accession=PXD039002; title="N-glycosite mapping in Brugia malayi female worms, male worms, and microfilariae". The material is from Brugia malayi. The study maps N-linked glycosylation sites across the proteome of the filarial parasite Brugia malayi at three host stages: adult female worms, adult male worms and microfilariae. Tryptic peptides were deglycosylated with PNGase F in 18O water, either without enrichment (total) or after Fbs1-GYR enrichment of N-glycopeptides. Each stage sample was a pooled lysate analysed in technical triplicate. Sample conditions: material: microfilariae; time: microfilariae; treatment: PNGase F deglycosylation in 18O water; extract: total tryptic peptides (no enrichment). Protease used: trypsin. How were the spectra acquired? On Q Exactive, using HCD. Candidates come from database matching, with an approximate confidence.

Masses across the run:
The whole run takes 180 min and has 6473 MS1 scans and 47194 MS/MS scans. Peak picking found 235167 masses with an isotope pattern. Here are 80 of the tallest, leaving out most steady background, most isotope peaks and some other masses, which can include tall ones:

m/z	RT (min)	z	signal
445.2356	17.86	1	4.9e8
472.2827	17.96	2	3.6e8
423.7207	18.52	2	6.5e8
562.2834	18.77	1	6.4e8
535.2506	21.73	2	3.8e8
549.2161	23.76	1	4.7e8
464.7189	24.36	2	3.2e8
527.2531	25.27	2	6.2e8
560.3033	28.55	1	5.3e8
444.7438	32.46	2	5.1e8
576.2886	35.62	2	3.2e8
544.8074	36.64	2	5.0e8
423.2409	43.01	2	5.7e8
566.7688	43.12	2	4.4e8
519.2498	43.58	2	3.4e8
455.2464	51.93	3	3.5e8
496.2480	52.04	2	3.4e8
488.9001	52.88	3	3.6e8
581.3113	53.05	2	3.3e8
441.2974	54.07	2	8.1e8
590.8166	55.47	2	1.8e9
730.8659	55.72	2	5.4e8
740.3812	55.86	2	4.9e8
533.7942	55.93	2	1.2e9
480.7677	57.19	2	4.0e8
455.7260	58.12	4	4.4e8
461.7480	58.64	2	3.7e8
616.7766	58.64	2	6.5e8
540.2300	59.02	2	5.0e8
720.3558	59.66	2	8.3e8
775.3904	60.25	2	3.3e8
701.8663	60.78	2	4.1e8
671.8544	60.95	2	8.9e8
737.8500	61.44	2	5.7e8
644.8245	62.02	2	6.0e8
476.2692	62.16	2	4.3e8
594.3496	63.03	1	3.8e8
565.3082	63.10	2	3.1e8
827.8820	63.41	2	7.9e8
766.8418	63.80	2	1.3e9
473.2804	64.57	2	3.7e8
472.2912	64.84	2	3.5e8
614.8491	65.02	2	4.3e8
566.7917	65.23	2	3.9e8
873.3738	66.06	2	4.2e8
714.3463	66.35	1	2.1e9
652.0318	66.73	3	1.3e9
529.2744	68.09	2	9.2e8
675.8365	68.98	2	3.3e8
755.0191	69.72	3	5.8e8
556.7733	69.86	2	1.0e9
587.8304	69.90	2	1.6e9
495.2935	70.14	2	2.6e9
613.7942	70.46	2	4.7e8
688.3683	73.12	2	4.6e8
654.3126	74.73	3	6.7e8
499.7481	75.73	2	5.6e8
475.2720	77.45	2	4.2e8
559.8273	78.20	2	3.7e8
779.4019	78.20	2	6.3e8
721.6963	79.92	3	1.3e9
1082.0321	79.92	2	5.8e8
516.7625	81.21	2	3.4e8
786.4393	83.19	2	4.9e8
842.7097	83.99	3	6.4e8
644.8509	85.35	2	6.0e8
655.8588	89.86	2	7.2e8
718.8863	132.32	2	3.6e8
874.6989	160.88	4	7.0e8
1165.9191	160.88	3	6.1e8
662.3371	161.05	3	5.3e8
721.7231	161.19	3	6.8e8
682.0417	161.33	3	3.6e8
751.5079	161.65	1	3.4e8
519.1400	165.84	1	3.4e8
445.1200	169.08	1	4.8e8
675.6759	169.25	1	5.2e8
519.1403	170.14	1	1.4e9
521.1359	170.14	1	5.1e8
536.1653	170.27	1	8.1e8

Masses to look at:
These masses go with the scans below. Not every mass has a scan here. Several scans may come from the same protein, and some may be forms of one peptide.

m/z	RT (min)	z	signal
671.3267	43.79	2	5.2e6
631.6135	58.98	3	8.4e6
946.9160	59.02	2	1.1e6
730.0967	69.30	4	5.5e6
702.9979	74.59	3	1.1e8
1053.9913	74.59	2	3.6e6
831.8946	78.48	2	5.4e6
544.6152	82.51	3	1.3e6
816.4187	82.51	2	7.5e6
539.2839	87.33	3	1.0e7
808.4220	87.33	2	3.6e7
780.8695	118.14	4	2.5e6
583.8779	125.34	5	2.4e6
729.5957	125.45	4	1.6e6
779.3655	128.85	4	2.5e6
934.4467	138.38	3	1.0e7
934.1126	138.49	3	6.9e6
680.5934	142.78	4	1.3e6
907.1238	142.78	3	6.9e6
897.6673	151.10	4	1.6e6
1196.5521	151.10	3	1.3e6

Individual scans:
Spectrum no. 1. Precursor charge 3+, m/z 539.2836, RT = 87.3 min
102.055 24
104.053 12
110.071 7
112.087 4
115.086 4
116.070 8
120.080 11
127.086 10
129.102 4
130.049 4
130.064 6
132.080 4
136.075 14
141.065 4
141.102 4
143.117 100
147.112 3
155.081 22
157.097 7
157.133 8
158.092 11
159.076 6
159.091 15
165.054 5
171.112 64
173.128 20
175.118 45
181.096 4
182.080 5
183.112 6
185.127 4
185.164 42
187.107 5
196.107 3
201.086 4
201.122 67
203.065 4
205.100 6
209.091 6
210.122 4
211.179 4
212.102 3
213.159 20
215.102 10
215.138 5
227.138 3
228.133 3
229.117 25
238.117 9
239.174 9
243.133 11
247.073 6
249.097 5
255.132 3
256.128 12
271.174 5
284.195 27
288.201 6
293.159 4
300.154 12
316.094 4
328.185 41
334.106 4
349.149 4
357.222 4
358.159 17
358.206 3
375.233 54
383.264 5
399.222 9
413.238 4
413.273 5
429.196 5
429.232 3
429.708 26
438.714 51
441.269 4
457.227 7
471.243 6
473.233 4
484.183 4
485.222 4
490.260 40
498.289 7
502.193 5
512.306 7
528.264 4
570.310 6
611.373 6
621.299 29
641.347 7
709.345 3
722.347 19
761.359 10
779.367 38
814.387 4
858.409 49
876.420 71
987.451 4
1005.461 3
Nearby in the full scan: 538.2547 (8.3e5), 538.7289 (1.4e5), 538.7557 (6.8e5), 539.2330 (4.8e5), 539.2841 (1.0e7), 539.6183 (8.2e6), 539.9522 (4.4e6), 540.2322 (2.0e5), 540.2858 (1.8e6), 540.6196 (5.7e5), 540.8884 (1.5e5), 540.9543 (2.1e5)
Ion assignments:
* 175.118 = y1
* 288.201 = y2
* 375.233 = y3
* 490.260 = y4
* 621.299 = y5
* 722.347 = y6
* 779.367 = y7
* 876.420 = y8
* 438.714 = y8^2
* 1005.461 = y9
* 171.112 = b2
* 284.195 = b3
* 383.264 = b4
* 498.289 = b5
* 611.373 = b6
* 158.092 = y1-NH3
* 271.174 = y2-NH3
* 357.222 = y3-H2O
* 358.206 = y3-NH3
* 473.233 = y4-NH3
* 761.359 = y7-H2O
* 858.409 = y8-H2O
* 429.708 = y8-H2O^2
* 987.451 = y9-H2O
* 143.117 = a2
* 127.086 = internal PG-CO
* 141.065 = internal GT-H2O
* 155.081 = internal PG
* 159.076 = internal GT
* 173.128 = internal SI-CO
* 183.112 = internal SI-H2O
* 185.164 = internal VL-CO
* 187.107 = internal VD-CO
* 201.122 = internal SI
* 203.065 = internal DS
* 213.159 = internal VL
* 215.102 = internal VD
* 215.138 = internal LE-CO
* 229.117 = internal DL
* 238.117 = internal PGT-H2O
* 243.133 = internal LE
* 247.073 = internal MD
* 256.128 = internal PGT
* 316.094 = internal MDS-H2O
* 328.185 = internal LVD
* 334.106 = internal MDS
* 358.159 = internal DLE
* 441.269 = internal LVDL
* 457.227 = internal VDLE
* 502.193 = internal PGTMD
* 102.055 = imm E
* 104.053 = imm M
* 112.087 = imm R-NH3
Peptide call: AVLVDLEPGTMDSIR, 0.99
From: Tubulin beta chain (bma-ben-1, A0A1U7F2B2)

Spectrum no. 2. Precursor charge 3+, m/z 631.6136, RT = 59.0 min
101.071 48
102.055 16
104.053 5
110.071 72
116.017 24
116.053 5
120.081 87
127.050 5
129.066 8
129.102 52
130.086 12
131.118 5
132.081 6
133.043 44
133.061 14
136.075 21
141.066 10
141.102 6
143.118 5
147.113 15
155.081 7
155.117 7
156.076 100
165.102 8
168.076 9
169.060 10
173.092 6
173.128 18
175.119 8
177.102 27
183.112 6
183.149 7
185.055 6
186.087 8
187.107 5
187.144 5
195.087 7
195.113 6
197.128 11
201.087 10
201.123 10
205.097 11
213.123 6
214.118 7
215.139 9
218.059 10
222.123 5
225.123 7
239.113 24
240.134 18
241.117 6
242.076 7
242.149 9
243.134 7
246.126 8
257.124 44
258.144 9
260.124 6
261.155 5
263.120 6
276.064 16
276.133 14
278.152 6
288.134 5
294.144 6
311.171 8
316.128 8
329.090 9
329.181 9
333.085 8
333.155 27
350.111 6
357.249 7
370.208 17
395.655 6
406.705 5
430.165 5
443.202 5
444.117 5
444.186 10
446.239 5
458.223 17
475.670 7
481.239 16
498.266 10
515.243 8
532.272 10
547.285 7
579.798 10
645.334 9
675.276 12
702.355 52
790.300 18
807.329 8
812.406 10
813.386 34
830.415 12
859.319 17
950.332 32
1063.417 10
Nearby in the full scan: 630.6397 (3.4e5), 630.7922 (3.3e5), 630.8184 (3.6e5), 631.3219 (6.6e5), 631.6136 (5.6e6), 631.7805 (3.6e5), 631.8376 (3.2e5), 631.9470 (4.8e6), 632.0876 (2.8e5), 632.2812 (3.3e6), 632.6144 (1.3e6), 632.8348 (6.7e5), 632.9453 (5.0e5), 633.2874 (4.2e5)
Ion assignments:
* 156.076 = y1
* 257.124 = y2
* 129.066 = y2^2
* 370.208 = y3
* 498.266 = y4
* 645.334 = y5
* 702.355 = y6
* 830.415 = y7
* 258.144 = b2
* 329.181 = b3
* 458.223 = b4
* 515.243 = b5
* 675.276 = b6
* 790.300 = b7
* 395.655 = b7^2
* 950.332 = b8
* 475.670 = b8^2
* 1063.417 = b9
* 239.113 = y2-H2O
* 481.239 = y4-NH3
* 812.406 = y7-H2O
* 813.386 = y7-NH3
* 406.705 = y7-H2O^2
* 240.134 = b2-H2O
* 241.117 = b2-NH3
* 311.171 = b3-H2O
* 173.092 = internal EA-CO
* 177.102 = internal GF-CO
* 186.087 = internal QG
* 187.144 = internal LT-CO
* 197.128 = internal LT-H2O
* 201.087 = internal EA
* 205.097 = internal GF
* 215.139 = internal LT
* 218.059 = internal GC[Carbamidomethyl]
* 242.149 = internal LQ
* 276.064 = internal C[Carbamidomethyl]D
* 276.133 = internal FQ
* 333.085 = internal GC[Carbamidomethyl]D
* 333.155 = internal QGF
* 446.239 = internal LQGF
* 101.071 = imm Q
* 102.055 = imm E
* 110.071 = imm H
* 120.081 = imm F
* 133.043 = imm C(cam)
Peptide call: KEAEGC[Carbamidomethyl]DC[Carbamidomethyl]LQGFQLTH, 0.99
From: Tubulin beta chain (bma-ben-1, A0A1U7F2B2)

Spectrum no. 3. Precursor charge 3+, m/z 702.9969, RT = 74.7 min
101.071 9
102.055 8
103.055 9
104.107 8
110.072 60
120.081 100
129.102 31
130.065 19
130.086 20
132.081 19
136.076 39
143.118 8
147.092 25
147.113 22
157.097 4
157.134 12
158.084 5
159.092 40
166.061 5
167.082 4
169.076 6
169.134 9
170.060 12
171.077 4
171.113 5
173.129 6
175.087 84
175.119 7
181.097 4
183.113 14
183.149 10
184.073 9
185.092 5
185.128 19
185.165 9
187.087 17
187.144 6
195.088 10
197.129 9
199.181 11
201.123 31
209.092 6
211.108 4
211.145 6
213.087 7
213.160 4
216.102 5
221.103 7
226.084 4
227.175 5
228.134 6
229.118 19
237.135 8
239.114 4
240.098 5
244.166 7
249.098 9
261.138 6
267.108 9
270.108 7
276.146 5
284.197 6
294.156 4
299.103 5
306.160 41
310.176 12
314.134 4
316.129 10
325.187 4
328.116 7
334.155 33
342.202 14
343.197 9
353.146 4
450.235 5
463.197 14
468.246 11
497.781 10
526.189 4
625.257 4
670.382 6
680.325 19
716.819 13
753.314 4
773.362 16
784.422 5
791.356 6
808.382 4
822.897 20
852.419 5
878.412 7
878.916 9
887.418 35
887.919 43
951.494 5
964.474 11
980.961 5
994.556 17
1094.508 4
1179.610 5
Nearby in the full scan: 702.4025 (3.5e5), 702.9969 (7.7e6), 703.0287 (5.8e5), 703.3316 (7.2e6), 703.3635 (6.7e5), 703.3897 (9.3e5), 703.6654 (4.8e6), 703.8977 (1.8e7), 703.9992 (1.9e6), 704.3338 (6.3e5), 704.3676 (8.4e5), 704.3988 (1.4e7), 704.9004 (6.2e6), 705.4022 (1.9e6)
Ion assignments:
* 147.113 = y1
* 310.176 = y2
* 468.246 = y4
* 680.325 = y6
* 808.382 = y7
* 964.474 = y9
* 716.819 = y13^2
* 773.362 = y14^2
* 822.897 = y15^2
* 887.418 = y16^2
* 334.155 = b2
* 463.197 = b3
* 129.102 = y1-H2O
* 130.086 = y1-NH3
* 450.235 = y4-H2O
* 791.356 = y7-NH3
* 878.412 = y16-H2O^2
* 306.160 = a2
* 157.097 = internal GV
* 173.129 = internal IS-CO
* 183.113 = internal IS-H2O
* 185.092 = internal PD-CO
* 185.165 = internal VI-CO
* 195.088 = internal HG
* 201.123 = internal IS
* 211.108 = internal EV-H2O
* 213.087 = internal PD
* 213.160 = internal VI
* 228.134 = internal VQ
* 229.118 = internal EV
* 239.114 = internal EH-CO
* 249.098 = internal EH-H2O
* 267.108 = internal EH
* 270.108 = internal PDG
* 294.156 = internal HGV
* 316.129 = internal WE
* 325.187 = internal VQP
* 342.202 = internal EVI
* 101.071 = imm Q
* 102.055 = imm E
* 110.072 = imm H
* 120.081 = imm F
* 136.076 = imm Y
* 159.092 = imm W
* 878.916 = y16-H2O^2 iso1
* 887.919 = y16^2 iso1
Peptide call: FWEVISDEHGVQPDGTYK, 0.99
From: Tubulin beta chain (bma-ben-1, A0A1U7F2B2)

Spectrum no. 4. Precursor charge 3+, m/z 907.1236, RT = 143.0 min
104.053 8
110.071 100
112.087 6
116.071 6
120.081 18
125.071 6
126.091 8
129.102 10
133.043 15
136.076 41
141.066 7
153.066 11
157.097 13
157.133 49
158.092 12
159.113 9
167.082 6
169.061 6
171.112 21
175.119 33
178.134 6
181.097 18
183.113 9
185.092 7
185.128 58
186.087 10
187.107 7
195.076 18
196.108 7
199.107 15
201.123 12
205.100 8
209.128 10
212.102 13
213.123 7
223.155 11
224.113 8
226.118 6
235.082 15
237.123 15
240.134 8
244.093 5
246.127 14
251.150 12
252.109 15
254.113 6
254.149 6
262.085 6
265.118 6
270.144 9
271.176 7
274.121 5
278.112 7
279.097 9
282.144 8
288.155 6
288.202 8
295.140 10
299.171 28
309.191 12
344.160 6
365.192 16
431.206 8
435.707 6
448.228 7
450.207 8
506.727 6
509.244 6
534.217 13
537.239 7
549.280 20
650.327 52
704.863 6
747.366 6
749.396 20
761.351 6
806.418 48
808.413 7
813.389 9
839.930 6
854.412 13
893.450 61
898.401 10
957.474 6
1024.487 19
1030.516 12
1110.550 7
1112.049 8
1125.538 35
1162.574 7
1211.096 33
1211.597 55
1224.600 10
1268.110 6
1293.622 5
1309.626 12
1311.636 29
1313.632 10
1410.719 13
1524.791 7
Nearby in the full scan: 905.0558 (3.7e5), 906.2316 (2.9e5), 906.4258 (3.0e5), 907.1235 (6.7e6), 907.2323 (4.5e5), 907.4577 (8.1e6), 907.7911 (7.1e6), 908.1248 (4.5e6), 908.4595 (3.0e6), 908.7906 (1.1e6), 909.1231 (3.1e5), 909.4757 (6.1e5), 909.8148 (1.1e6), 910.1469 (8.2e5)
Ion assignments:
* 175.119 = y1
* 288.202 = y2
* 448.228 = y3
* 549.280 = y4
* 650.327 = y5
* 749.396 = y6
* 806.418 = y7
* 893.450 = y8
* 1024.487 = y9
* 1125.538 = y10
* 1224.600 = y11
* 1311.636 = y12
* 1030.516 = y19^2
* 1112.049 = y20^2
* 1162.574 = y21^2
* 1211.096 = y22^2
* 1268.110 = y23^2
* 185.128 = b2
* 299.171 = b3
* 704.863 = b13^2
* 957.474 = b18^2
* 158.092 = y1-NH3
* 431.206 = y3-NH3
* 1293.622 = y12-H2O
* 282.144 = b3-NH3
* 839.930 = b16-NH3^2
* 157.133 = a2
* 271.176 = a3
* 129.102 = internal GV-CO
* 157.097 = internal GV
* 159.113 = internal VS-CO
* 171.112 = internal PT-CO
* 181.097 = internal PT-H2O
* 183.113 = internal VT-H2O
* 186.087 = internal AN
* 187.107 = internal VS
* 199.107 = internal PT
* 201.123 = internal VT
* 212.102 = internal NP
* 223.155 = internal HL-CO
* 224.113 = internal NH-CO
* 237.123 = internal TY-CO
* 246.127 = internal C[Carbamidomethyl]L-CO
* 251.150 = internal HL
* 252.109 = internal NH
* 262.085 = internal TC[Carbamidomethyl]
* 265.118 = internal TY
* 270.144 = internal SVT-H2O
* 274.121 = internal C[Carbamidomethyl]L
* 288.155 = internal SVT
* 365.192 = internal LNH
* 534.217 = internal PTYGD
* 104.053 = imm M
* 110.071 = imm H
* 112.087 = imm R-NH3
* 133.043 = imm C(cam)
* 136.076 = imm Y
* 1211.597 = y22^2 iso1
Peptide call: LANPTYGDLNHLVSVTMSGVTTC[Carbamidomethyl]LR, 0.99
From: Tubulin beta chain (bma-ben-1, A0A1U7F2B2)

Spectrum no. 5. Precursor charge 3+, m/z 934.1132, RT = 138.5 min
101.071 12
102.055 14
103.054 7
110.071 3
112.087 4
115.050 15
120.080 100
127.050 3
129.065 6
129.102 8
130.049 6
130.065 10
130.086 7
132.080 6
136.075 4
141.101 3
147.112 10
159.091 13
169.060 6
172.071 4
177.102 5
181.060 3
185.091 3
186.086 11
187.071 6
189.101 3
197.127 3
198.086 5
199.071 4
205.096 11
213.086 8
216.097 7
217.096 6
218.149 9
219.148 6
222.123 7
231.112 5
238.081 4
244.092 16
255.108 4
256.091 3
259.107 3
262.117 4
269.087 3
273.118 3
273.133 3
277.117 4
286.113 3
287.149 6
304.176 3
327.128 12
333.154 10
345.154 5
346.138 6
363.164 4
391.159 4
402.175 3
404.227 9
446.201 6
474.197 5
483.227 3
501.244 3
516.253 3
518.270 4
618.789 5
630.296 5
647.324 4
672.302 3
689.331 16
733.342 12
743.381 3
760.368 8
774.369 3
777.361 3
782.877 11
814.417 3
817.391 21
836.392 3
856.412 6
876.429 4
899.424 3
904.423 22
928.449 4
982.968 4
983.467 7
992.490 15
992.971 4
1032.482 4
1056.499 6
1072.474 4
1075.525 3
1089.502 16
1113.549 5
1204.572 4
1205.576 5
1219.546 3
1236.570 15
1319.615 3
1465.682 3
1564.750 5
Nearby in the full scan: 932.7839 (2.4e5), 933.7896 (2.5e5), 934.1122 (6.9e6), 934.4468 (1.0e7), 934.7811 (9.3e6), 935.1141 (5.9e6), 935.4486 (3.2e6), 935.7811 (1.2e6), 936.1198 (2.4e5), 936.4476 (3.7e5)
Ion assignments:
* 147.112 = y1
* 218.149 = y2
* 404.227 = y3
* 518.270 = y4
* 760.368 = y7
* 817.391 = y8
* 904.423 = y9
* 1032.482 = y10
* 1089.502 = y11
* 1236.570 = y12
* 618.789 = y12^2
* 982.968 = y18^2
* 1205.576 = y22^2
* 115.050 = b2
* 244.092 = b3
* 391.159 = b4
* 836.392 = b8
* 992.490 = b9
* 1204.572 = b11
* 1465.682 = b13
* 733.342 = b13^2
* 1564.750 = b14
* 782.877 = b14^2
* 856.412 = b15^2
* 1056.499 = b20^2
* 129.102 = y1-H2O
* 130.086 = y1-NH3
* 501.244 = y4-NH3
* 1072.474 = y11-NH3
* 1219.546 = y12-NH3
* 672.302 = b7-NH3
* 774.369 = b14-NH3^2
* 983.467 = b18-H2O^2
* 216.097 = a3
* 363.164 = a4
* 129.065 = internal GA
* 169.060 = internal GE-H2O
* 172.071 = internal GN
* 177.102 = internal FG-CO
* 185.091 = internal PD-CO
* 186.086 = internal GQ
* 187.071 = internal GE
* 205.096 = internal FG
* 213.086 = internal PD
* 255.108 = internal GQS-H2O
* 259.107 = internal EF-H2O
* 262.117 = internal NF
* 273.118 = internal GQS
* 277.117 = internal EF
* 286.113 = internal GNN
* 304.176 = internal FR
* 327.128 = internal PDN
* 333.154 = internal FGQ
* 474.197 = internal PDNF
* 483.227 = internal RPDN
* 516.253 = internal FRPD
* 101.071 = imm Q
* 102.055 = imm E
* 112.087 = imm R-NH3
* 120.080 = imm F
* 159.091 = imm W
Peptide call: GGEFGQLFRPDNFVFGQSGAGNNWAK, 0.99
From: Tubulin beta chain (bma-ben-1, A0A1U7F2B2)

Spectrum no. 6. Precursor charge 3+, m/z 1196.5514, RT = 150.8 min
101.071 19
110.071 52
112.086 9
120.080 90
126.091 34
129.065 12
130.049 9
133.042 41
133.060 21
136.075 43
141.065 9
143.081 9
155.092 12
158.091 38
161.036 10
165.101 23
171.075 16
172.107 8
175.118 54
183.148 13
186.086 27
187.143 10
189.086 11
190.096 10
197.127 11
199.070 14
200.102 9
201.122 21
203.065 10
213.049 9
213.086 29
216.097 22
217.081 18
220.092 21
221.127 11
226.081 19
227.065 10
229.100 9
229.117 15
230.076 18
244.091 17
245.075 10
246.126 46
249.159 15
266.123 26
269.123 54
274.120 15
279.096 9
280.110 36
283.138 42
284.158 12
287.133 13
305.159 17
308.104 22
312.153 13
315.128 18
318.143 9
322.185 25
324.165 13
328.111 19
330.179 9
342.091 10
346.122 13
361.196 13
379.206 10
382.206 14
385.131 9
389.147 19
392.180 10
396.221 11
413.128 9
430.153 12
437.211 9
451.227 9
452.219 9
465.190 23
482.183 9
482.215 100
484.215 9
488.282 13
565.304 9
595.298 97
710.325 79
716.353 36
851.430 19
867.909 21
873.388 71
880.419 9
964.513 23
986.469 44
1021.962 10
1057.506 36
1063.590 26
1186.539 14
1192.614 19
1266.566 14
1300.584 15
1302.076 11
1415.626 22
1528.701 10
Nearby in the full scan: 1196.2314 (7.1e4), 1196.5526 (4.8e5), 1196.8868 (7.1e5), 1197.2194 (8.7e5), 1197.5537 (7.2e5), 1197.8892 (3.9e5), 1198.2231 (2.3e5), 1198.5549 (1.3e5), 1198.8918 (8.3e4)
Ion assignments:
* 175.118 = y1
* 322.185 = y2
* 482.215 = y3
* 595.298 = y4
* 710.325 = y5
* 873.388 = y6
* 986.469 = y7
* 1057.506 = y8
* 1186.539 = y9
* 1300.584 = y10
* 1415.626 = y11
* 1528.701 = y12
* 186.086 = b2
* 287.133 = b3
* 851.430 = b8
* 964.513 = b9
* 1063.590 = b10
* 1192.614 = b11
* 305.159 = y2-NH3
* 465.190 = y3-NH3
* 269.123 = b3-H2O
* 382.206 = b4-H2O
* 867.909 = b16-H2O^2
* 1021.962 = b18-NH3^2
* 158.091 = a2
* 189.086 = internal TD-CO
* 199.070 = internal TD-H2O
* 201.122 = internal LS
* 216.097 = internal NT
* 217.081 = internal TD
* 226.081 = internal EN-H2O
* 227.065 = internal DE-H2O
* 229.117 = internal VE
* 230.076 = internal DN
* 244.091 = internal EN
* 245.075 = internal DE
* 246.126 = internal C[Carbamidomethyl]I-CO
* 266.123 = internal HQ
* 274.120 = internal C[Carbamidomethyl]I
* 279.096 = internal YD
* 280.110 = internal FC[Carbamidomethyl]-CO
* 308.104 = internal FC[Carbamidomethyl]
* 315.128 = internal NEA
* 324.165 = internal SVH
* 328.111 = internal TDE-H2O
* 346.122 = internal TDE
* 379.206 = internal HQL
* 389.147 = internal C[Carbamidomethyl]ID
* 392.180 = internal LYD
* 430.153 = internal DNEA
* 452.219 = internal SVHQ
* 101.071 = imm Q
* 110.071 = imm H
* 112.086 = imm R-NH3
* 120.080 = imm F
* 133.042 = imm C(cam)
* 136.075 = imm Y
Peptide call: NATLSVHQLVENTDETFC[Carbamidomethyl]IDNEALYDIC[Carbamidomethyl]FR, 0.99
From: Tubulin beta chain (bma-ben-1, A0A1U7F2B2)

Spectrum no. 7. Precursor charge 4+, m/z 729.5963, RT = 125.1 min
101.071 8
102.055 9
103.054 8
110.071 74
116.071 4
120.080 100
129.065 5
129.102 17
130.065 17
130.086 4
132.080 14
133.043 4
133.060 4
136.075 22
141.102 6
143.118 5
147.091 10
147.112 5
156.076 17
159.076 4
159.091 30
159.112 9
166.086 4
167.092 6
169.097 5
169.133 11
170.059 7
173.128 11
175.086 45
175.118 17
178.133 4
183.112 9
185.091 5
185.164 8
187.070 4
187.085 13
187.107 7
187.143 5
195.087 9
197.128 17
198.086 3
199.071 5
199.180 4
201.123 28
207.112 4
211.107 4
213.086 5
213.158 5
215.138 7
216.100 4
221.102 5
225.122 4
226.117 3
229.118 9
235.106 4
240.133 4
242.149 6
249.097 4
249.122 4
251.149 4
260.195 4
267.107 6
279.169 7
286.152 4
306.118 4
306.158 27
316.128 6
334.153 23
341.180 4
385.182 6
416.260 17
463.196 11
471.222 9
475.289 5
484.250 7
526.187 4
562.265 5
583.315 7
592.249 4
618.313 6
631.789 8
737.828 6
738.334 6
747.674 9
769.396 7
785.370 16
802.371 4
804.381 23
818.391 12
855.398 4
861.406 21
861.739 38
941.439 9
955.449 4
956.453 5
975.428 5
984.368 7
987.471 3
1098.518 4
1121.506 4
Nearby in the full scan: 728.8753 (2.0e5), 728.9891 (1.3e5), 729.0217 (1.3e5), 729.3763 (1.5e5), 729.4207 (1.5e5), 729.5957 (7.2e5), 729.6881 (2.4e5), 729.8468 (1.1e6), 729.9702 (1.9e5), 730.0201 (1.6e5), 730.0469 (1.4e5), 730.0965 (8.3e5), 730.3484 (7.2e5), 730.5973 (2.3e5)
Ion assignments:
* 175.118 = y1
* 416.260 = y3
* 618.313 = y5
* 804.381 = y7
* 941.439 = y8
* 471.222 = y8^2
* 631.789 = y11^2
* 737.828 = y13^2
* 955.449 = y17^2
* 747.674 = y20^3
* 785.370 = y21^3
* 818.391 = y22^3
* 861.406 = y23^3
* 334.153 = b2
* 463.196 = b3
* 562.265 = b4
* 286.152 = y2-NH3
* 306.158 = a2
* 159.076 = internal GT
* 167.092 = internal HG-CO
* 173.128 = internal IS-CO
* 183.112 = internal IS-H2O
* 185.091 = internal PD-CO
* 185.164 = internal VI-CO
* 187.070 = internal GE
* 195.087 = internal HG
* 201.123 = internal IS
* 211.107 = internal EV-H2O
* 213.086 = internal PD
* 213.158 = internal VI
* 229.118 = internal EV
* 242.149 = internal LQ
* 249.097 = internal EH-H2O
* 267.107 = internal EH
* 316.128 = internal WE
* 341.180 = internal KPD
* 101.071 = imm Q
* 102.055 = imm E
* 110.071 = imm H
* 120.080 = imm F
* 136.075 = imm Y
* 159.091 = imm W
* 738.334 = y13^2 iso1
* 861.739 = y23^3 iso1
Peptide call: FWEVISDEHGIKPDGTYHGESDLQR, 0.99
From: a variant or close relative of Tubulin beta chain (bma-ben-1, A0A1U7F2B2)

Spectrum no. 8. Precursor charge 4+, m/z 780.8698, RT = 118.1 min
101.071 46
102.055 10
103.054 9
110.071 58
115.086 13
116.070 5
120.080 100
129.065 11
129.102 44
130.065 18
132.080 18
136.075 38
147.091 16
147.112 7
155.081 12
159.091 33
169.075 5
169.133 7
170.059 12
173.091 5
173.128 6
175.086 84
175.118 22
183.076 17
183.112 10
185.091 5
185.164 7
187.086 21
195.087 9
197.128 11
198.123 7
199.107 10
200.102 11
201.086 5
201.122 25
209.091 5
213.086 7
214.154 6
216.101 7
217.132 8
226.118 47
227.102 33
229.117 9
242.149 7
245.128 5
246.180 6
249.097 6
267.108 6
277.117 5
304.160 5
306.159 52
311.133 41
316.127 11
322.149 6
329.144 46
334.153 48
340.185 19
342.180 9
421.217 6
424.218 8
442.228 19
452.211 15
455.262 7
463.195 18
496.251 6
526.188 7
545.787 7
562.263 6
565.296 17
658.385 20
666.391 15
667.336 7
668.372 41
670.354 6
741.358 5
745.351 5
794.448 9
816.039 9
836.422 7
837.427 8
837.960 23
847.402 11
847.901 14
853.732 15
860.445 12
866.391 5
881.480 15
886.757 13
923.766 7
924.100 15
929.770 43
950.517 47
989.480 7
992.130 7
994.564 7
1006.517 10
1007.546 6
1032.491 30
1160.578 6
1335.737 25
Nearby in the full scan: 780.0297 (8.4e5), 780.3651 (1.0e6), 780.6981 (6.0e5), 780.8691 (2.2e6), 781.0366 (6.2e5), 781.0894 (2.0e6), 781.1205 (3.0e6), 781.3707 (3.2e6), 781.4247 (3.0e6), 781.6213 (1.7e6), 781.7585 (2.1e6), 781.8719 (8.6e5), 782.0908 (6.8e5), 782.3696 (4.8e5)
Relative to scan 3, the neutral mass is about 1013.48 Da heavier. Recurring here: scan 3's b2 and b3. Shifted by that mass: that scan's y1 to 1160.578 (y10 here).
Ion assignments:
* 175.118 = y1
* 304.160 = y2
* 658.385 = y5
* 860.445 = y7
* 1032.491 = y9
* 1160.578 = y10
* 741.358 = y13^2
* 847.402 = y15^2
* 989.480 = y18^2
* 816.039 = y22^3
* 853.732 = y23^3
* 886.757 = y24^3
* 929.770 = y25^3
* 334.153 = b2
* 463.195 = b3
* 562.263 = b4
* 306.159 = a2
* 101.071 = imm Q
* 102.055 = imm E
* 110.071 = imm H
* 120.080 = imm F
* 136.075 = imm Y
* 159.091 = imm W
* 847.901 = y15^2 iso1
Peptide call: FWEVISDEHGVQPDGTYKGDSDLQIER, 0.99
From: Tubulin beta chain (bma-ben-1, A0A1U7F2B2)
Likely interfering peptide: EAQLPQPEIPPFLSGAPSHVVK, charge 3, m/z 781.09; its peaks: y1 147.112, b2 201.086, y2 246.180, b3 329.144, b4 442.228, y6 666.391, b6 667.336, y8 794.448, y9 881.480, y10 994.564, b9 1006.517, y13 1335.737

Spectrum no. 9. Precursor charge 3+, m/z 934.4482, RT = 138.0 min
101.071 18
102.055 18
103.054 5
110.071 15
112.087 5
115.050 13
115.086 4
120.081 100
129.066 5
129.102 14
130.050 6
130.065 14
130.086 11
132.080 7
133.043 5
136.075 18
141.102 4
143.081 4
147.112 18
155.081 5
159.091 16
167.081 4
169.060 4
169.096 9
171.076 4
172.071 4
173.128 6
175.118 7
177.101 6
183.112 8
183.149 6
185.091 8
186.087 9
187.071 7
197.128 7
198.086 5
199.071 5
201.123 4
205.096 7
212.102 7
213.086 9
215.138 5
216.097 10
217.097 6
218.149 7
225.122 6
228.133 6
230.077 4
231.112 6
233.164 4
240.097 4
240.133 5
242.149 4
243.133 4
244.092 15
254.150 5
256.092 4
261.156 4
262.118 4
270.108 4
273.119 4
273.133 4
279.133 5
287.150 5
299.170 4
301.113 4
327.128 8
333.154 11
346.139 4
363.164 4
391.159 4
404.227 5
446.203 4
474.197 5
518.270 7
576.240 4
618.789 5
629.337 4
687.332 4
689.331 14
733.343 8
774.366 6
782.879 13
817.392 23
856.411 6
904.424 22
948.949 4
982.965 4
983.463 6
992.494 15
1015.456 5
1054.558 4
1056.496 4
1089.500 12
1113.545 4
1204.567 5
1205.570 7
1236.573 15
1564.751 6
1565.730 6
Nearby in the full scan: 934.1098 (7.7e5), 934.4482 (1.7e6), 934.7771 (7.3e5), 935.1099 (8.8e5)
Ion assignments:
* 147.112 = y1
* 218.149 = y2
* 404.227 = y3
* 518.270 = y4
* 817.392 = y8
* 904.424 = y9
* 1089.500 = y11
* 1236.573 = y12
* 618.789 = y12^2
* 982.965 = y18^2
* 1205.570 = y22^2
* 115.050 = b2
* 244.092 = b3
* 391.159 = b4
* 576.240 = b6
* 992.494 = b9
* 1204.567 = b11
* 733.343 = b13^2
* 1564.751 = b14
* 782.879 = b14^2
* 856.411 = b15^2
* 948.949 = b17^2
* 1056.496 = b20^2
* 129.102 = y1-H2O
* 130.086 = y1-NH3
* 201.123 = y2-NH3
* 1015.456 = y10-NH3
* 774.366 = b14-NH3^2
* 983.463 = b18-H2O^2
* 216.097 = a3
* 363.164 = a4
* 129.066 = internal GA
* 169.060 = internal GE-H2O
* 172.071 = internal GN
* 177.101 = internal FG-CO
* 185.091 = internal PD-CO
* 186.087 = internal GQ
* 187.071 = internal GE
* 205.096 = internal FG
* 213.086 = internal PD
* 230.077 = internal DN
* 233.164 = internal LF-CO
* 242.149 = internal QL
* 261.156 = internal LF
* 262.118 = internal NF
* 273.119 = internal GQS
* 299.170 = internal GQL
* 327.128 = internal PDN
* 333.154 = internal FGQ
* 474.197 = internal PDNF
* 101.071 = imm Q
* 102.055 = imm E
* 112.087 = imm R-NH3
* 120.081 = imm F
* 159.091 = imm W
Peptide call: GGEFGQLFRPDNFVFGQSGAGNNWAK isolated at M+1, 0.99
From: Tubulin beta chain (bma-ben-1, A0A1U7F2B2)

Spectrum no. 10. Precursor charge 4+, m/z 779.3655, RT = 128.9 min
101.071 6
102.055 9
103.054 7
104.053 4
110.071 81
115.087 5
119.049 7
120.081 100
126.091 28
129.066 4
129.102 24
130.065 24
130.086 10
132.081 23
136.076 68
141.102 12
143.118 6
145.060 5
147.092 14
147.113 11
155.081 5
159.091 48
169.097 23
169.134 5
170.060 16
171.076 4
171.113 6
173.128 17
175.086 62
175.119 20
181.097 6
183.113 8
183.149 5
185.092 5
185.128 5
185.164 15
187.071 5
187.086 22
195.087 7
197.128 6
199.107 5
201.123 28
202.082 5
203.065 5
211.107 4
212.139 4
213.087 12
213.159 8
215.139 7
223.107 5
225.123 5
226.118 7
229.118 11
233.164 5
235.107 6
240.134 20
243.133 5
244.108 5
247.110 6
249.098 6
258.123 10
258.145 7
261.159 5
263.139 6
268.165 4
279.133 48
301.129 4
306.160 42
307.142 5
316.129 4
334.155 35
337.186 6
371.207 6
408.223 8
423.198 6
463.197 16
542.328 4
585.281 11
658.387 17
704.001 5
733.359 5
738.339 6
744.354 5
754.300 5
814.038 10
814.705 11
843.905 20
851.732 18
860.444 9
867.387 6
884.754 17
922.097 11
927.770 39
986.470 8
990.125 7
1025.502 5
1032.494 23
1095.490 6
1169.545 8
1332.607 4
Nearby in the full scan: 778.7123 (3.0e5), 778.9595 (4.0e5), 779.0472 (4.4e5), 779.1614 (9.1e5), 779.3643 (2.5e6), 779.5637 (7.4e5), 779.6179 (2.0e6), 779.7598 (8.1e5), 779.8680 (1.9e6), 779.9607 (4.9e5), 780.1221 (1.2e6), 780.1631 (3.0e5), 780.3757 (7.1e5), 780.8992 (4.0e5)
Ion assignments:
* 175.119 = y1
* 658.387 = y5
* 860.444 = y7
* 1032.494 = y9
* 1169.545 = y10
* 585.281 = y10^2
* 1332.607 = y11
* 843.905 = y15^2
* 986.470 = y18^2
* 814.038 = y22^3
* 851.732 = y23^3
* 884.754 = y24^3
* 927.770 = y25^3
* 334.155 = b2
* 463.197 = b3
* 306.160 = a2
* 143.118 = internal GI-CO
* 171.113 = internal GI
* 173.128 = internal IS-CO
* 181.097 = internal PT-H2O
* 183.113 = internal IS-H2O
* 185.092 = internal DP-CO
* 185.164 = internal VI-CO
* 195.087 = internal HG
* 199.107 = internal PT
* 201.123 = internal IS
* 203.065 = internal SD
* 211.107 = internal EV-H2O
* 213.087 = internal DP
* 213.159 = internal VI
* 215.139 = internal LE-CO
* 225.123 = internal LE-H2O
* 229.118 = internal EV
* 240.134 = internal TGV-H2O
* 243.133 = internal LE
* 258.145 = internal TGV
* 263.139 = internal VY
* 301.129 = internal YH
* 316.129 = internal WE
* 423.198 = internal HGID
* 101.071 = imm Q
* 102.055 = imm E
* 110.071 = imm H
* 120.081 = imm F
* 136.076 = imm Y
* 159.091 = imm W
Peptide call: FWEVISDEHGIDPTGVYHGDSDLQLER, 0.90
From: a variant or close relative of Tubulin beta chain (bma-ben-1, A0A1U7F2B2)

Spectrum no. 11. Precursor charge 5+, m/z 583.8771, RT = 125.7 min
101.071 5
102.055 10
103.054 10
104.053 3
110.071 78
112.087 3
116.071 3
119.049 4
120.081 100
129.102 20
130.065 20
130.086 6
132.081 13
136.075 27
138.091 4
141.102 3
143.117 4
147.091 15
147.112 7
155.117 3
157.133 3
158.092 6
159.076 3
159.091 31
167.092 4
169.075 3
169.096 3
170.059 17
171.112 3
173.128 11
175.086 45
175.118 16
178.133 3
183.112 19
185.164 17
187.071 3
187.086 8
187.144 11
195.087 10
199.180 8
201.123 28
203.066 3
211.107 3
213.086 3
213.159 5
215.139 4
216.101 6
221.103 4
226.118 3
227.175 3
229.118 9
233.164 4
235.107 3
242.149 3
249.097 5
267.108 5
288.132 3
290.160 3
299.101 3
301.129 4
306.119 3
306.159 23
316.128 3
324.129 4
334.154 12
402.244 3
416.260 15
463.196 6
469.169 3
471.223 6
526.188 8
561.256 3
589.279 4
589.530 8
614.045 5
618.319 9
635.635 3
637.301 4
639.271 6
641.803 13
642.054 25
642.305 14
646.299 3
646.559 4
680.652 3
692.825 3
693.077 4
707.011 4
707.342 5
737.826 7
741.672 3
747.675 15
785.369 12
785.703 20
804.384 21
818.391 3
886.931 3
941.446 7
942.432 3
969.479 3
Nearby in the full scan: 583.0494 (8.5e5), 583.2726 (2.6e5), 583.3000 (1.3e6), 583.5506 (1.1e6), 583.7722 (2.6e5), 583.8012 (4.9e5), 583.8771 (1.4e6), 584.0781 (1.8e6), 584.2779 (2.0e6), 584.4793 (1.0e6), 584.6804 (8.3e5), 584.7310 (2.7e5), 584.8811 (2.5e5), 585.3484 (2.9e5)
Same neutral mass as scan 7, in a different charge state. Shared peaks include that scan's y5, y7, y8, y8^2, y13^2, y20^3, y21^3 and y22^3.
Ion assignments:
* 175.118 = y1
* 416.260 = y3
* 618.319 = y5
* 804.384 = y7
* 941.446 = y8
* 471.223 = y8^2
* 737.826 = y13^2
* 886.931 = y16^2
* 747.675 = y20^3
* 785.369 = y21^3
* 818.391 = y22^3
* 334.154 = b2
* 463.196 = b3
* 158.092 = y1-NH3
* 306.159 = a2
* 143.117 = internal GI-CO
* 159.076 = internal GT
* 167.092 = internal HG-CO
* 171.112 = internal GI
* 173.128 = internal IS-CO
* 183.112 = internal IS-H2O
* 185.164 = internal VI-CO
* 187.071 = internal GE
* 195.087 = internal HG
* 201.123 = internal IS
* 203.066 = internal SD
* 211.107 = internal EV-H2O
* 213.086 = internal PD
* 213.159 = internal VI
* 229.118 = internal EV
* 242.149 = internal LQ
* 249.097 = internal EH-H2O
* 267.108 = internal EH
* 288.132 = internal WE-CO
* 301.129 = internal YH
* 306.119 = internal EHG-H2O
* 316.128 = internal WE
* 324.129 = internal EHG
* 469.169 = internal SDEH
* 101.071 = imm Q
* 102.055 = imm E
* 110.071 = imm H
* 112.087 = imm R-NH3
* 120.081 = imm F
* 136.075 = imm Y
* 159.091 = imm W
* 785.703 = y21^3 iso1
Peptide call: FWEVISDEHGIKPDGTYHGESDLQR, 0.99
From: a variant or close relative of Tubulin beta chain (bma-ben-1, A0A1U7F2B2)

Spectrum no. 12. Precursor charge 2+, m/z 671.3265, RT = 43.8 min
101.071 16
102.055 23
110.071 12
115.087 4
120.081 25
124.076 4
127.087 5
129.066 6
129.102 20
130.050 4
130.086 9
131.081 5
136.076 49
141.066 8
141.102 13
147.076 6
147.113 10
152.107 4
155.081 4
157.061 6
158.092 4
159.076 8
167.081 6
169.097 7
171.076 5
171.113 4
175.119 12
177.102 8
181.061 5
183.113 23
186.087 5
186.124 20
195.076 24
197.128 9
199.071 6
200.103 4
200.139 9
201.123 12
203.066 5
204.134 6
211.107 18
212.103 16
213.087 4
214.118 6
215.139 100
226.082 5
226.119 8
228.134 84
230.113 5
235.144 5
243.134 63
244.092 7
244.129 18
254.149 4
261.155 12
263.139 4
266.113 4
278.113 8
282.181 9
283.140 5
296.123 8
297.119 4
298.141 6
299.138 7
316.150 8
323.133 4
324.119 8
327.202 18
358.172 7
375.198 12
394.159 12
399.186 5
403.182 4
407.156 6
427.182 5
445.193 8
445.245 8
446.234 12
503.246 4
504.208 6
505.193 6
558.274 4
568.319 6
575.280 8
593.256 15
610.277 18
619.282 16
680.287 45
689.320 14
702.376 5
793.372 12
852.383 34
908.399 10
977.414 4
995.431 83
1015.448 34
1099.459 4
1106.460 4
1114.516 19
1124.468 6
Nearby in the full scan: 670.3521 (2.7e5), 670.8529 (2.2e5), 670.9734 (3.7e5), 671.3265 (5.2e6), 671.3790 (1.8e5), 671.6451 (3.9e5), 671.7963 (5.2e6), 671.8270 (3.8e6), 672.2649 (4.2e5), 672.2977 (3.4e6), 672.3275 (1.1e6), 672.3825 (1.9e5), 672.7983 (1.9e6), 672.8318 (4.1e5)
Ion assignments:
* 147.113 = y1
* 204.134 = y2
* 261.155 = y3
* 375.198 = y4
* 446.234 = y5
* 575.280 = y6
* 689.320 = y7
* 852.383 = y8
* 1015.448 = y9
* 1114.516 = y10
* 228.134 = b2
* 327.202 = b3
* 129.102 = y1-H2O
* 130.086 = y1-NH3
* 186.124 = y2-H2O
* 244.129 = y3-NH3
* 358.172 = y4-NH3
* 211.107 = b2-NH3
* 200.139 = a2
* 407.156 = internal YNE
* 102.055 = imm E
* 136.076 = imm Y
Peptide call: INVYYNEANGGK, 0.99
From: Tubulin beta chain (bma-ben-1, A0A1U7F2B2)

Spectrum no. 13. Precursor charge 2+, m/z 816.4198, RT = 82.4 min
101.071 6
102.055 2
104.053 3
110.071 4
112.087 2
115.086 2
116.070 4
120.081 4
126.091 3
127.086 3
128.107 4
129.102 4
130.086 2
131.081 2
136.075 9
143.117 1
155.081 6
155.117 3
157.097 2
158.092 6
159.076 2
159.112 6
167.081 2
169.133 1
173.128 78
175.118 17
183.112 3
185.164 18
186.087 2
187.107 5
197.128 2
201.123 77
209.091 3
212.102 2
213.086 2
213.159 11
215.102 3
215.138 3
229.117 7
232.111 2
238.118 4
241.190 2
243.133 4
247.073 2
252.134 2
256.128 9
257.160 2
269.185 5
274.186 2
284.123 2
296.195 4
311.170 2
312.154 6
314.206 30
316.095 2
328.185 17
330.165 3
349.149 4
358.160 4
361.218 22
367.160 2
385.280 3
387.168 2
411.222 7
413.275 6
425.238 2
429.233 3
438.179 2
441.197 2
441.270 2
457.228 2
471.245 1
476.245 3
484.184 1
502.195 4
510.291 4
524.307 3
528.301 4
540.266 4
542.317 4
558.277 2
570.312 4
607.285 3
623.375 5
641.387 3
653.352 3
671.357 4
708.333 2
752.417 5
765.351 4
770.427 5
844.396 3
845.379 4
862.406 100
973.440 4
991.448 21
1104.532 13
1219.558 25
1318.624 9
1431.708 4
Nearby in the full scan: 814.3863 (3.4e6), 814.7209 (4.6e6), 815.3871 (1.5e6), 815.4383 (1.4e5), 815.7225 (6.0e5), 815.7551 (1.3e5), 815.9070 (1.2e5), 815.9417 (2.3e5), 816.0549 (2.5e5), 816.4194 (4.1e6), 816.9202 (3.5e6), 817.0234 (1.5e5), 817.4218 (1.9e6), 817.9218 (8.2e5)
Ion assignments:
* 175.118 = y1
* 274.186 = y2
* 361.218 = y3
* 476.245 = y4
* 607.285 = y5
* 708.333 = y6
* 765.351 = y7
* 862.406 = y8
* 991.448 = y9
* 1104.532 = y10
* 1219.558 = y11
* 1318.624 = y12
* 1431.708 = y13
* 201.123 = b2
* 314.206 = b3
* 413.275 = b4
* 528.301 = b5
* 641.387 = b6
* 770.427 = b7
* 158.092 = y1-NH3
* 257.160 = y2-NH3
* 844.396 = y8-H2O
* 845.379 = y8-NH3
* 973.440 = y9-H2O
* 183.112 = b2-H2O
* 296.195 = b3-H2O
* 510.291 = b5-H2O
* 623.375 = b6-H2O
* 752.417 = b7-H2O
* 173.128 = a2
* 385.280 = a4
* 127.086 = internal PG-CO
* 131.081 = internal GT-CO
* 155.081 = internal PG
* 159.076 = internal GT
* 159.112 = internal SV-CO
* 185.164 = internal VL-CO
* 187.107 = internal SV
* 213.159 = internal VL
* 215.102 = internal VD
* 215.138 = internal LE-CO
* 229.117 = internal DL
* 238.118 = internal PGT-H2O
* 243.133 = internal LE
* 247.073 = internal MD
* 256.128 = internal PGT
* 284.123 = internal EPG
* 328.185 = internal LVD
* 358.160 = internal DLE
* 387.168 = internal PGTM
* 441.270 = internal LVDL
* 457.228 = internal VDLE
* 502.195 = internal PGTMD
* 102.055 = imm E
* 104.053 = imm M
* 112.087 = imm R-NH3
Peptide call: TVLVDLEPGTMDSVR, 0.99
From: a variant or close relative of Tubulin beta chain (bma-ben-1, A0A1U7F2B2)

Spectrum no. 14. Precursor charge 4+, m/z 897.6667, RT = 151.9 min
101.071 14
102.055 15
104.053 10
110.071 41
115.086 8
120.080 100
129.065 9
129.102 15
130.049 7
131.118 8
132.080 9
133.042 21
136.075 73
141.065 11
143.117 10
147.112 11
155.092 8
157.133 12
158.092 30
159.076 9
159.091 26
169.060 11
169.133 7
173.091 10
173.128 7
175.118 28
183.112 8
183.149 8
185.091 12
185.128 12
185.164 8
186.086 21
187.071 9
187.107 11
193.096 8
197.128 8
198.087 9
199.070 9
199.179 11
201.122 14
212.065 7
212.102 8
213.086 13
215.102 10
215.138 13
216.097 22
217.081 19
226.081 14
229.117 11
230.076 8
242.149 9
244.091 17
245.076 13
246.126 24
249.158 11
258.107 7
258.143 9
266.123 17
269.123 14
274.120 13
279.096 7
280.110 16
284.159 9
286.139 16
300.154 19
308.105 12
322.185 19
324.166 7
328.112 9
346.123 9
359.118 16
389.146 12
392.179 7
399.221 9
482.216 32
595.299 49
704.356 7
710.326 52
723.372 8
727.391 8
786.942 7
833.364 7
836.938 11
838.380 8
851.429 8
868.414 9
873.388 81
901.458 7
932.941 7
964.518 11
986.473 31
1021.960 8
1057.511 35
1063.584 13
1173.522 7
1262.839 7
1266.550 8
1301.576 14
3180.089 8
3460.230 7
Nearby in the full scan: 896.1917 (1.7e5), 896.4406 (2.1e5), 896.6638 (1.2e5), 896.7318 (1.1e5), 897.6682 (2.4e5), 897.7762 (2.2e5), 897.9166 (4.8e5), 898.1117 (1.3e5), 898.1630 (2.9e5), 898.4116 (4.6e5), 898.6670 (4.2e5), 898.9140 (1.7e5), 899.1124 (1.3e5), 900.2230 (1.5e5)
Same neutral mass as scan 6, in a different charge state. Shared peaks include scan 6's y1, y2, y3, y4, y5, y6, y7 and y8.
Ion assignments:
* 175.118 = y1
* 322.185 = y2
* 482.216 = y3
* 595.299 = y4
* 710.326 = y5
* 873.388 = y6
* 986.473 = y7
* 1057.511 = y8
* 186.086 = b2
* 723.372 = b7
* 851.429 = b8
* 964.518 = b9
* 1063.584 = b10
* 704.356 = b13^2
* 1301.576 = b23^2
* 169.060 = b2-NH3
* 269.123 = b3-H2O
* 868.414 = b16-NH3^2
* 1021.960 = b18-NH3^2
* 158.092 = a2
* 157.133 = internal AL-CO
* 173.091 = internal AT
* 173.128 = internal LS-CO
* 183.112 = internal LS-H2O
* 185.128 = internal AL
* 187.107 = internal SV
* 197.128 = internal TL-H2O
* 198.087 = internal NT-H2O
* 199.070 = internal TD-H2O
* 201.122 = internal LS
* 215.138 = internal TL
* 216.097 = internal NT
* 217.081 = internal TD
* 226.081 = internal EN-H2O
* 229.117 = internal VE
* 230.076 = internal DN
* 242.149 = internal QL
* 244.091 = internal EN
* 245.076 = internal DE
* 246.126 = internal C[Carbamidomethyl]I-CO
* 266.123 = internal HQ
* 274.120 = internal C[Carbamidomethyl]I
* 279.096 = internal YD
* 280.110 = internal FC[Carbamidomethyl]-CO
* 308.105 = internal FC[Carbamidomethyl]
* 324.166 = internal SVH
* 328.112 = internal TDE-H2O
* 346.123 = internal TDE
* 359.118 = internal DNE
* 389.146 = internal C[Carbamidomethyl]ID
* 392.179 = internal LYD
* 101.071 = imm Q
* 102.055 = imm E
* 110.071 = imm H
* 120.080 = imm F
* 133.042 = imm C(cam)
* 136.075 = imm Y
Peptide call: NATLSVHQLVENTDETFC[Carbamidomethyl]IDNEALYDIC[Carbamidomethyl]FR, 0.90
From: Tubulin beta chain (bma-ben-1, A0A1U7F2B2)

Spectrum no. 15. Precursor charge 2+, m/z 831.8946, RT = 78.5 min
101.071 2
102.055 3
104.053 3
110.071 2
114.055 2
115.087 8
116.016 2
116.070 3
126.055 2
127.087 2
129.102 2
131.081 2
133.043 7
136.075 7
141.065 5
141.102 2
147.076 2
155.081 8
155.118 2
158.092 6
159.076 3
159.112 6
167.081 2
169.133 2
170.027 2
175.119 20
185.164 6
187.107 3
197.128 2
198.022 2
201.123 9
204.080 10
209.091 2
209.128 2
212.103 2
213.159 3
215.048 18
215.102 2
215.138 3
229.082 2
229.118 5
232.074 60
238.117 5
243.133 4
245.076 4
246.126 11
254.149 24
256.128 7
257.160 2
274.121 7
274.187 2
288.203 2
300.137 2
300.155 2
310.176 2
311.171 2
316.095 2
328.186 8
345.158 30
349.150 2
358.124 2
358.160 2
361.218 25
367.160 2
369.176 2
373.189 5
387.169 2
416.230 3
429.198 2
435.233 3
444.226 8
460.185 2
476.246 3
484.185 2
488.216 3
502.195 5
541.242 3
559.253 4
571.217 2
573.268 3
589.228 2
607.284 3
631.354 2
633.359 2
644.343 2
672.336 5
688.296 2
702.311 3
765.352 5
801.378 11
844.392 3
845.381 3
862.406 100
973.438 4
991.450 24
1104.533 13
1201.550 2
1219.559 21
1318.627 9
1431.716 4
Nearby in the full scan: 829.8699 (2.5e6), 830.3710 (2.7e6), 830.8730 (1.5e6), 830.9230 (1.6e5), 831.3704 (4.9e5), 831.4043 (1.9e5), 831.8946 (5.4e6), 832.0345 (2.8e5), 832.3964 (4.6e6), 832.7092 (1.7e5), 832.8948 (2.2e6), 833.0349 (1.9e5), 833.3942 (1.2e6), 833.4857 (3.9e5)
Ion assignments:
* 175.119 = y1
* 274.187 = y2
* 361.218 = y3
* 476.246 = y4
* 607.284 = y5
* 765.352 = y7
* 862.406 = y8
* 991.450 = y9
* 1104.533 = y10
* 1219.559 = y11
* 1318.627 = y12
* 1431.716 = y13
* 232.074 = b2
* 345.158 = b3
* 444.226 = b4
* 559.253 = b5
* 672.336 = b6
* 801.378 = b7
* 158.092 = y1-NH3
* 257.160 = y2-NH3
* 844.392 = y8-H2O
* 845.381 = y8-NH3
* 973.438 = y9-H2O
* 1201.550 = y11-H2O
* 541.242 = b5-H2O
* 204.080 = a2
* 416.230 = a4
* 644.343 = a6
* 127.087 = internal PG-CO
* 131.081 = internal GT-CO
* 141.065 = internal GT-H2O
* 155.081 = internal PG
* 159.076 = internal GT
* 159.112 = internal SV-CO
* 185.164 = internal LV-CO
* 187.107 = internal SV
* 201.123 = internal DL-CO
* 213.159 = internal LV
* 215.102 = internal VD
* 215.138 = internal LE-CO
* 229.118 = internal DL
* 238.117 = internal PGT-H2O
* 243.133 = internal LE
* 246.126 = internal C[Carbamidomethyl]L-CO
* 256.128 = internal PGT
* 274.121 = internal C[Carbamidomethyl]L
* 328.186 = internal LVD
* 358.160 = internal DLE
* 373.189 = internal C[Carbamidomethyl]LV
* 387.169 = internal PGTM
* 488.216 = internal C[Carbamidomethyl]LVD
* 502.195 = internal PGTMD
* 589.228 = internal PGTMDS
* 102.055 = imm E
* 104.053 = imm M
* 133.043 = imm C(cam)
Peptide call: AC[Carbamidomethyl]LVDLEPGTMDSVR, 0.99
From: a variant or close relative of Tubulin beta chain (bma-ben-1, A0A1U7F2B2)

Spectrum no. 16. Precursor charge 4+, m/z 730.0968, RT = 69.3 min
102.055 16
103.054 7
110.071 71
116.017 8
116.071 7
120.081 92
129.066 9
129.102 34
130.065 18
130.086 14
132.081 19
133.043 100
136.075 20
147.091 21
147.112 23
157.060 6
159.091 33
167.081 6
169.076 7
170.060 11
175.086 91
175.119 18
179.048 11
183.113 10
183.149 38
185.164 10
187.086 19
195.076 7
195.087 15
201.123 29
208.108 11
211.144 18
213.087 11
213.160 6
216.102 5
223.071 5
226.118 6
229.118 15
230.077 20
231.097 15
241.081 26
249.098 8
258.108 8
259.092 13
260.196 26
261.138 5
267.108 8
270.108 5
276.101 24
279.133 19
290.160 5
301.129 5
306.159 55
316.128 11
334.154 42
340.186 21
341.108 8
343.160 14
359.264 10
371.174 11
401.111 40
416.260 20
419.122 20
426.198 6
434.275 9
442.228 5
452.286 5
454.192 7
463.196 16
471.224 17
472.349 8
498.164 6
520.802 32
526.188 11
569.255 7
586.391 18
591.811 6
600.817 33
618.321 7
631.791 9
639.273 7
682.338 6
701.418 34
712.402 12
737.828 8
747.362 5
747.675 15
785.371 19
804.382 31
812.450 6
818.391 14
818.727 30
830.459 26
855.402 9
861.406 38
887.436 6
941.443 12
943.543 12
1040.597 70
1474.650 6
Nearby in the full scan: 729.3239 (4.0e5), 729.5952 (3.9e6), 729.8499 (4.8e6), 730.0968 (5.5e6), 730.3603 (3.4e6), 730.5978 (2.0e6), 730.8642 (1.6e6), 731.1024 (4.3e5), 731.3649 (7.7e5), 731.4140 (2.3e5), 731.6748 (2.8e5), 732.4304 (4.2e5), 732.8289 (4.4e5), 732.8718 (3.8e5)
Ion assignments:
* 175.119 = y1
* 416.260 = y3
* 618.321 = y5
* 747.362 = y6
* 804.382 = y7
* 941.443 = y8
* 471.224 = y8^2
* 631.791 = y11^2
* 1474.650 = y13
* 737.828 = y13^2
* 747.675 = y20^3
* 785.371 = y21^3
* 818.391 = y22^3
* 861.406 = y23^3
* 334.154 = b2
* 463.196 = b3
* 306.159 = a2
* 270.108 = internal PDG
* 102.055 = imm E
* 110.071 = imm H
* 120.081 = imm F
* 136.075 = imm Y
* 159.091 = imm W
* 818.727 = y22^3 iso1
Peptide call: FWEVISDEHGIKPDGTYHGESDLQR isolated at M+2, 0.99
From: a variant or close relative of Tubulin beta chain (bma-ben-1, A0A1U7F2B2)

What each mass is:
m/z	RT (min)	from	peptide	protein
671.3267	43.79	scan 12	INVYYNEANGGK	bma-ben-1
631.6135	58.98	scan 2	KEAEGC[Carbamidomethyl]DC[Carbamidomethyl]LQGFQLTH	bma-ben-1
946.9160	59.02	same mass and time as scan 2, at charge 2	KEAEGC[Carbamidomethyl]DC[Carbamidomethyl]LQGFQLTH	bma-ben-1
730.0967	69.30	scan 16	FWEVISDEHGIKPDGTYHGESDLQR isolated at M+2	a variant or close relative of bma-ben-1
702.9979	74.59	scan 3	FWEVISDEHGVQPDGTYK	bma-ben-1
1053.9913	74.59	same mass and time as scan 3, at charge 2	FWEVISDEHGVQPDGTYK	bma-ben-1
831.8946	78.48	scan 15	AC[Carbamidomethyl]LVDLEPGTMDSVR	a variant or close relative of bma-ben-1
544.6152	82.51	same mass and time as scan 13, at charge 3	TVLVDLEPGTMDSVR	a variant or close relative of bma-ben-1
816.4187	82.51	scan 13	TVLVDLEPGTMDSVR	a variant or close relative of bma-ben-1
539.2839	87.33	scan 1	AVLVDLEPGTMDSIR	bma-ben-1
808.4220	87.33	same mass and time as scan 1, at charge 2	AVLVDLEPGTMDSIR	bma-ben-1
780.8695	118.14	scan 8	FWEVISDEHGVQPDGTYKGDSDLQIER	bma-ben-1
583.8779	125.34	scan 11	FWEVISDEHGIKPDGTYHGESDLQR	a variant or close relative of bma-ben-1
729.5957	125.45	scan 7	FWEVISDEHGIKPDGTYHGESDLQR	a variant or close relative of bma-ben-1
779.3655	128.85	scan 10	FWEVISDEHGIDPTGVYHGDSDLQLER	a variant or close relative of bma-ben-1
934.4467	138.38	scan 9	GGEFGQLFRPDNFVFGQSGAGNNWAK isolated at M+1	bma-ben-1
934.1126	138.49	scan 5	GGEFGQLFRPDNFVFGQSGAGNNWAK	bma-ben-1
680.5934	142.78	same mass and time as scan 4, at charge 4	LANPTYGDLNHLVSVTMSGVTTC[Carbamidomethyl]LR	bma-ben-1
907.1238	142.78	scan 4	LANPTYGDLNHLVSVTMSGVTTC[Carbamidomethyl]LR	bma-ben-1
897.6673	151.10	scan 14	NATLSVHQLVENTDETFC[Carbamidomethyl]IDNEALYDIC[Carbamidomethyl]FR	bma-ben-1
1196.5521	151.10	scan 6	NATLSVHQLVENTDETFC[Carbamidomethyl]IDNEALYDIC[Carbamidomethyl]FR	bma-ben-1

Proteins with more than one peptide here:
- Scans 1, 2, 3, 4, 5, 6, 7, 8, 9, 10, 11, 12, 13, 14, 15 and 16: 12 peptides of Tubulin beta chain (bma-ben-1, A0A1U7F2B2) or of its close relatives.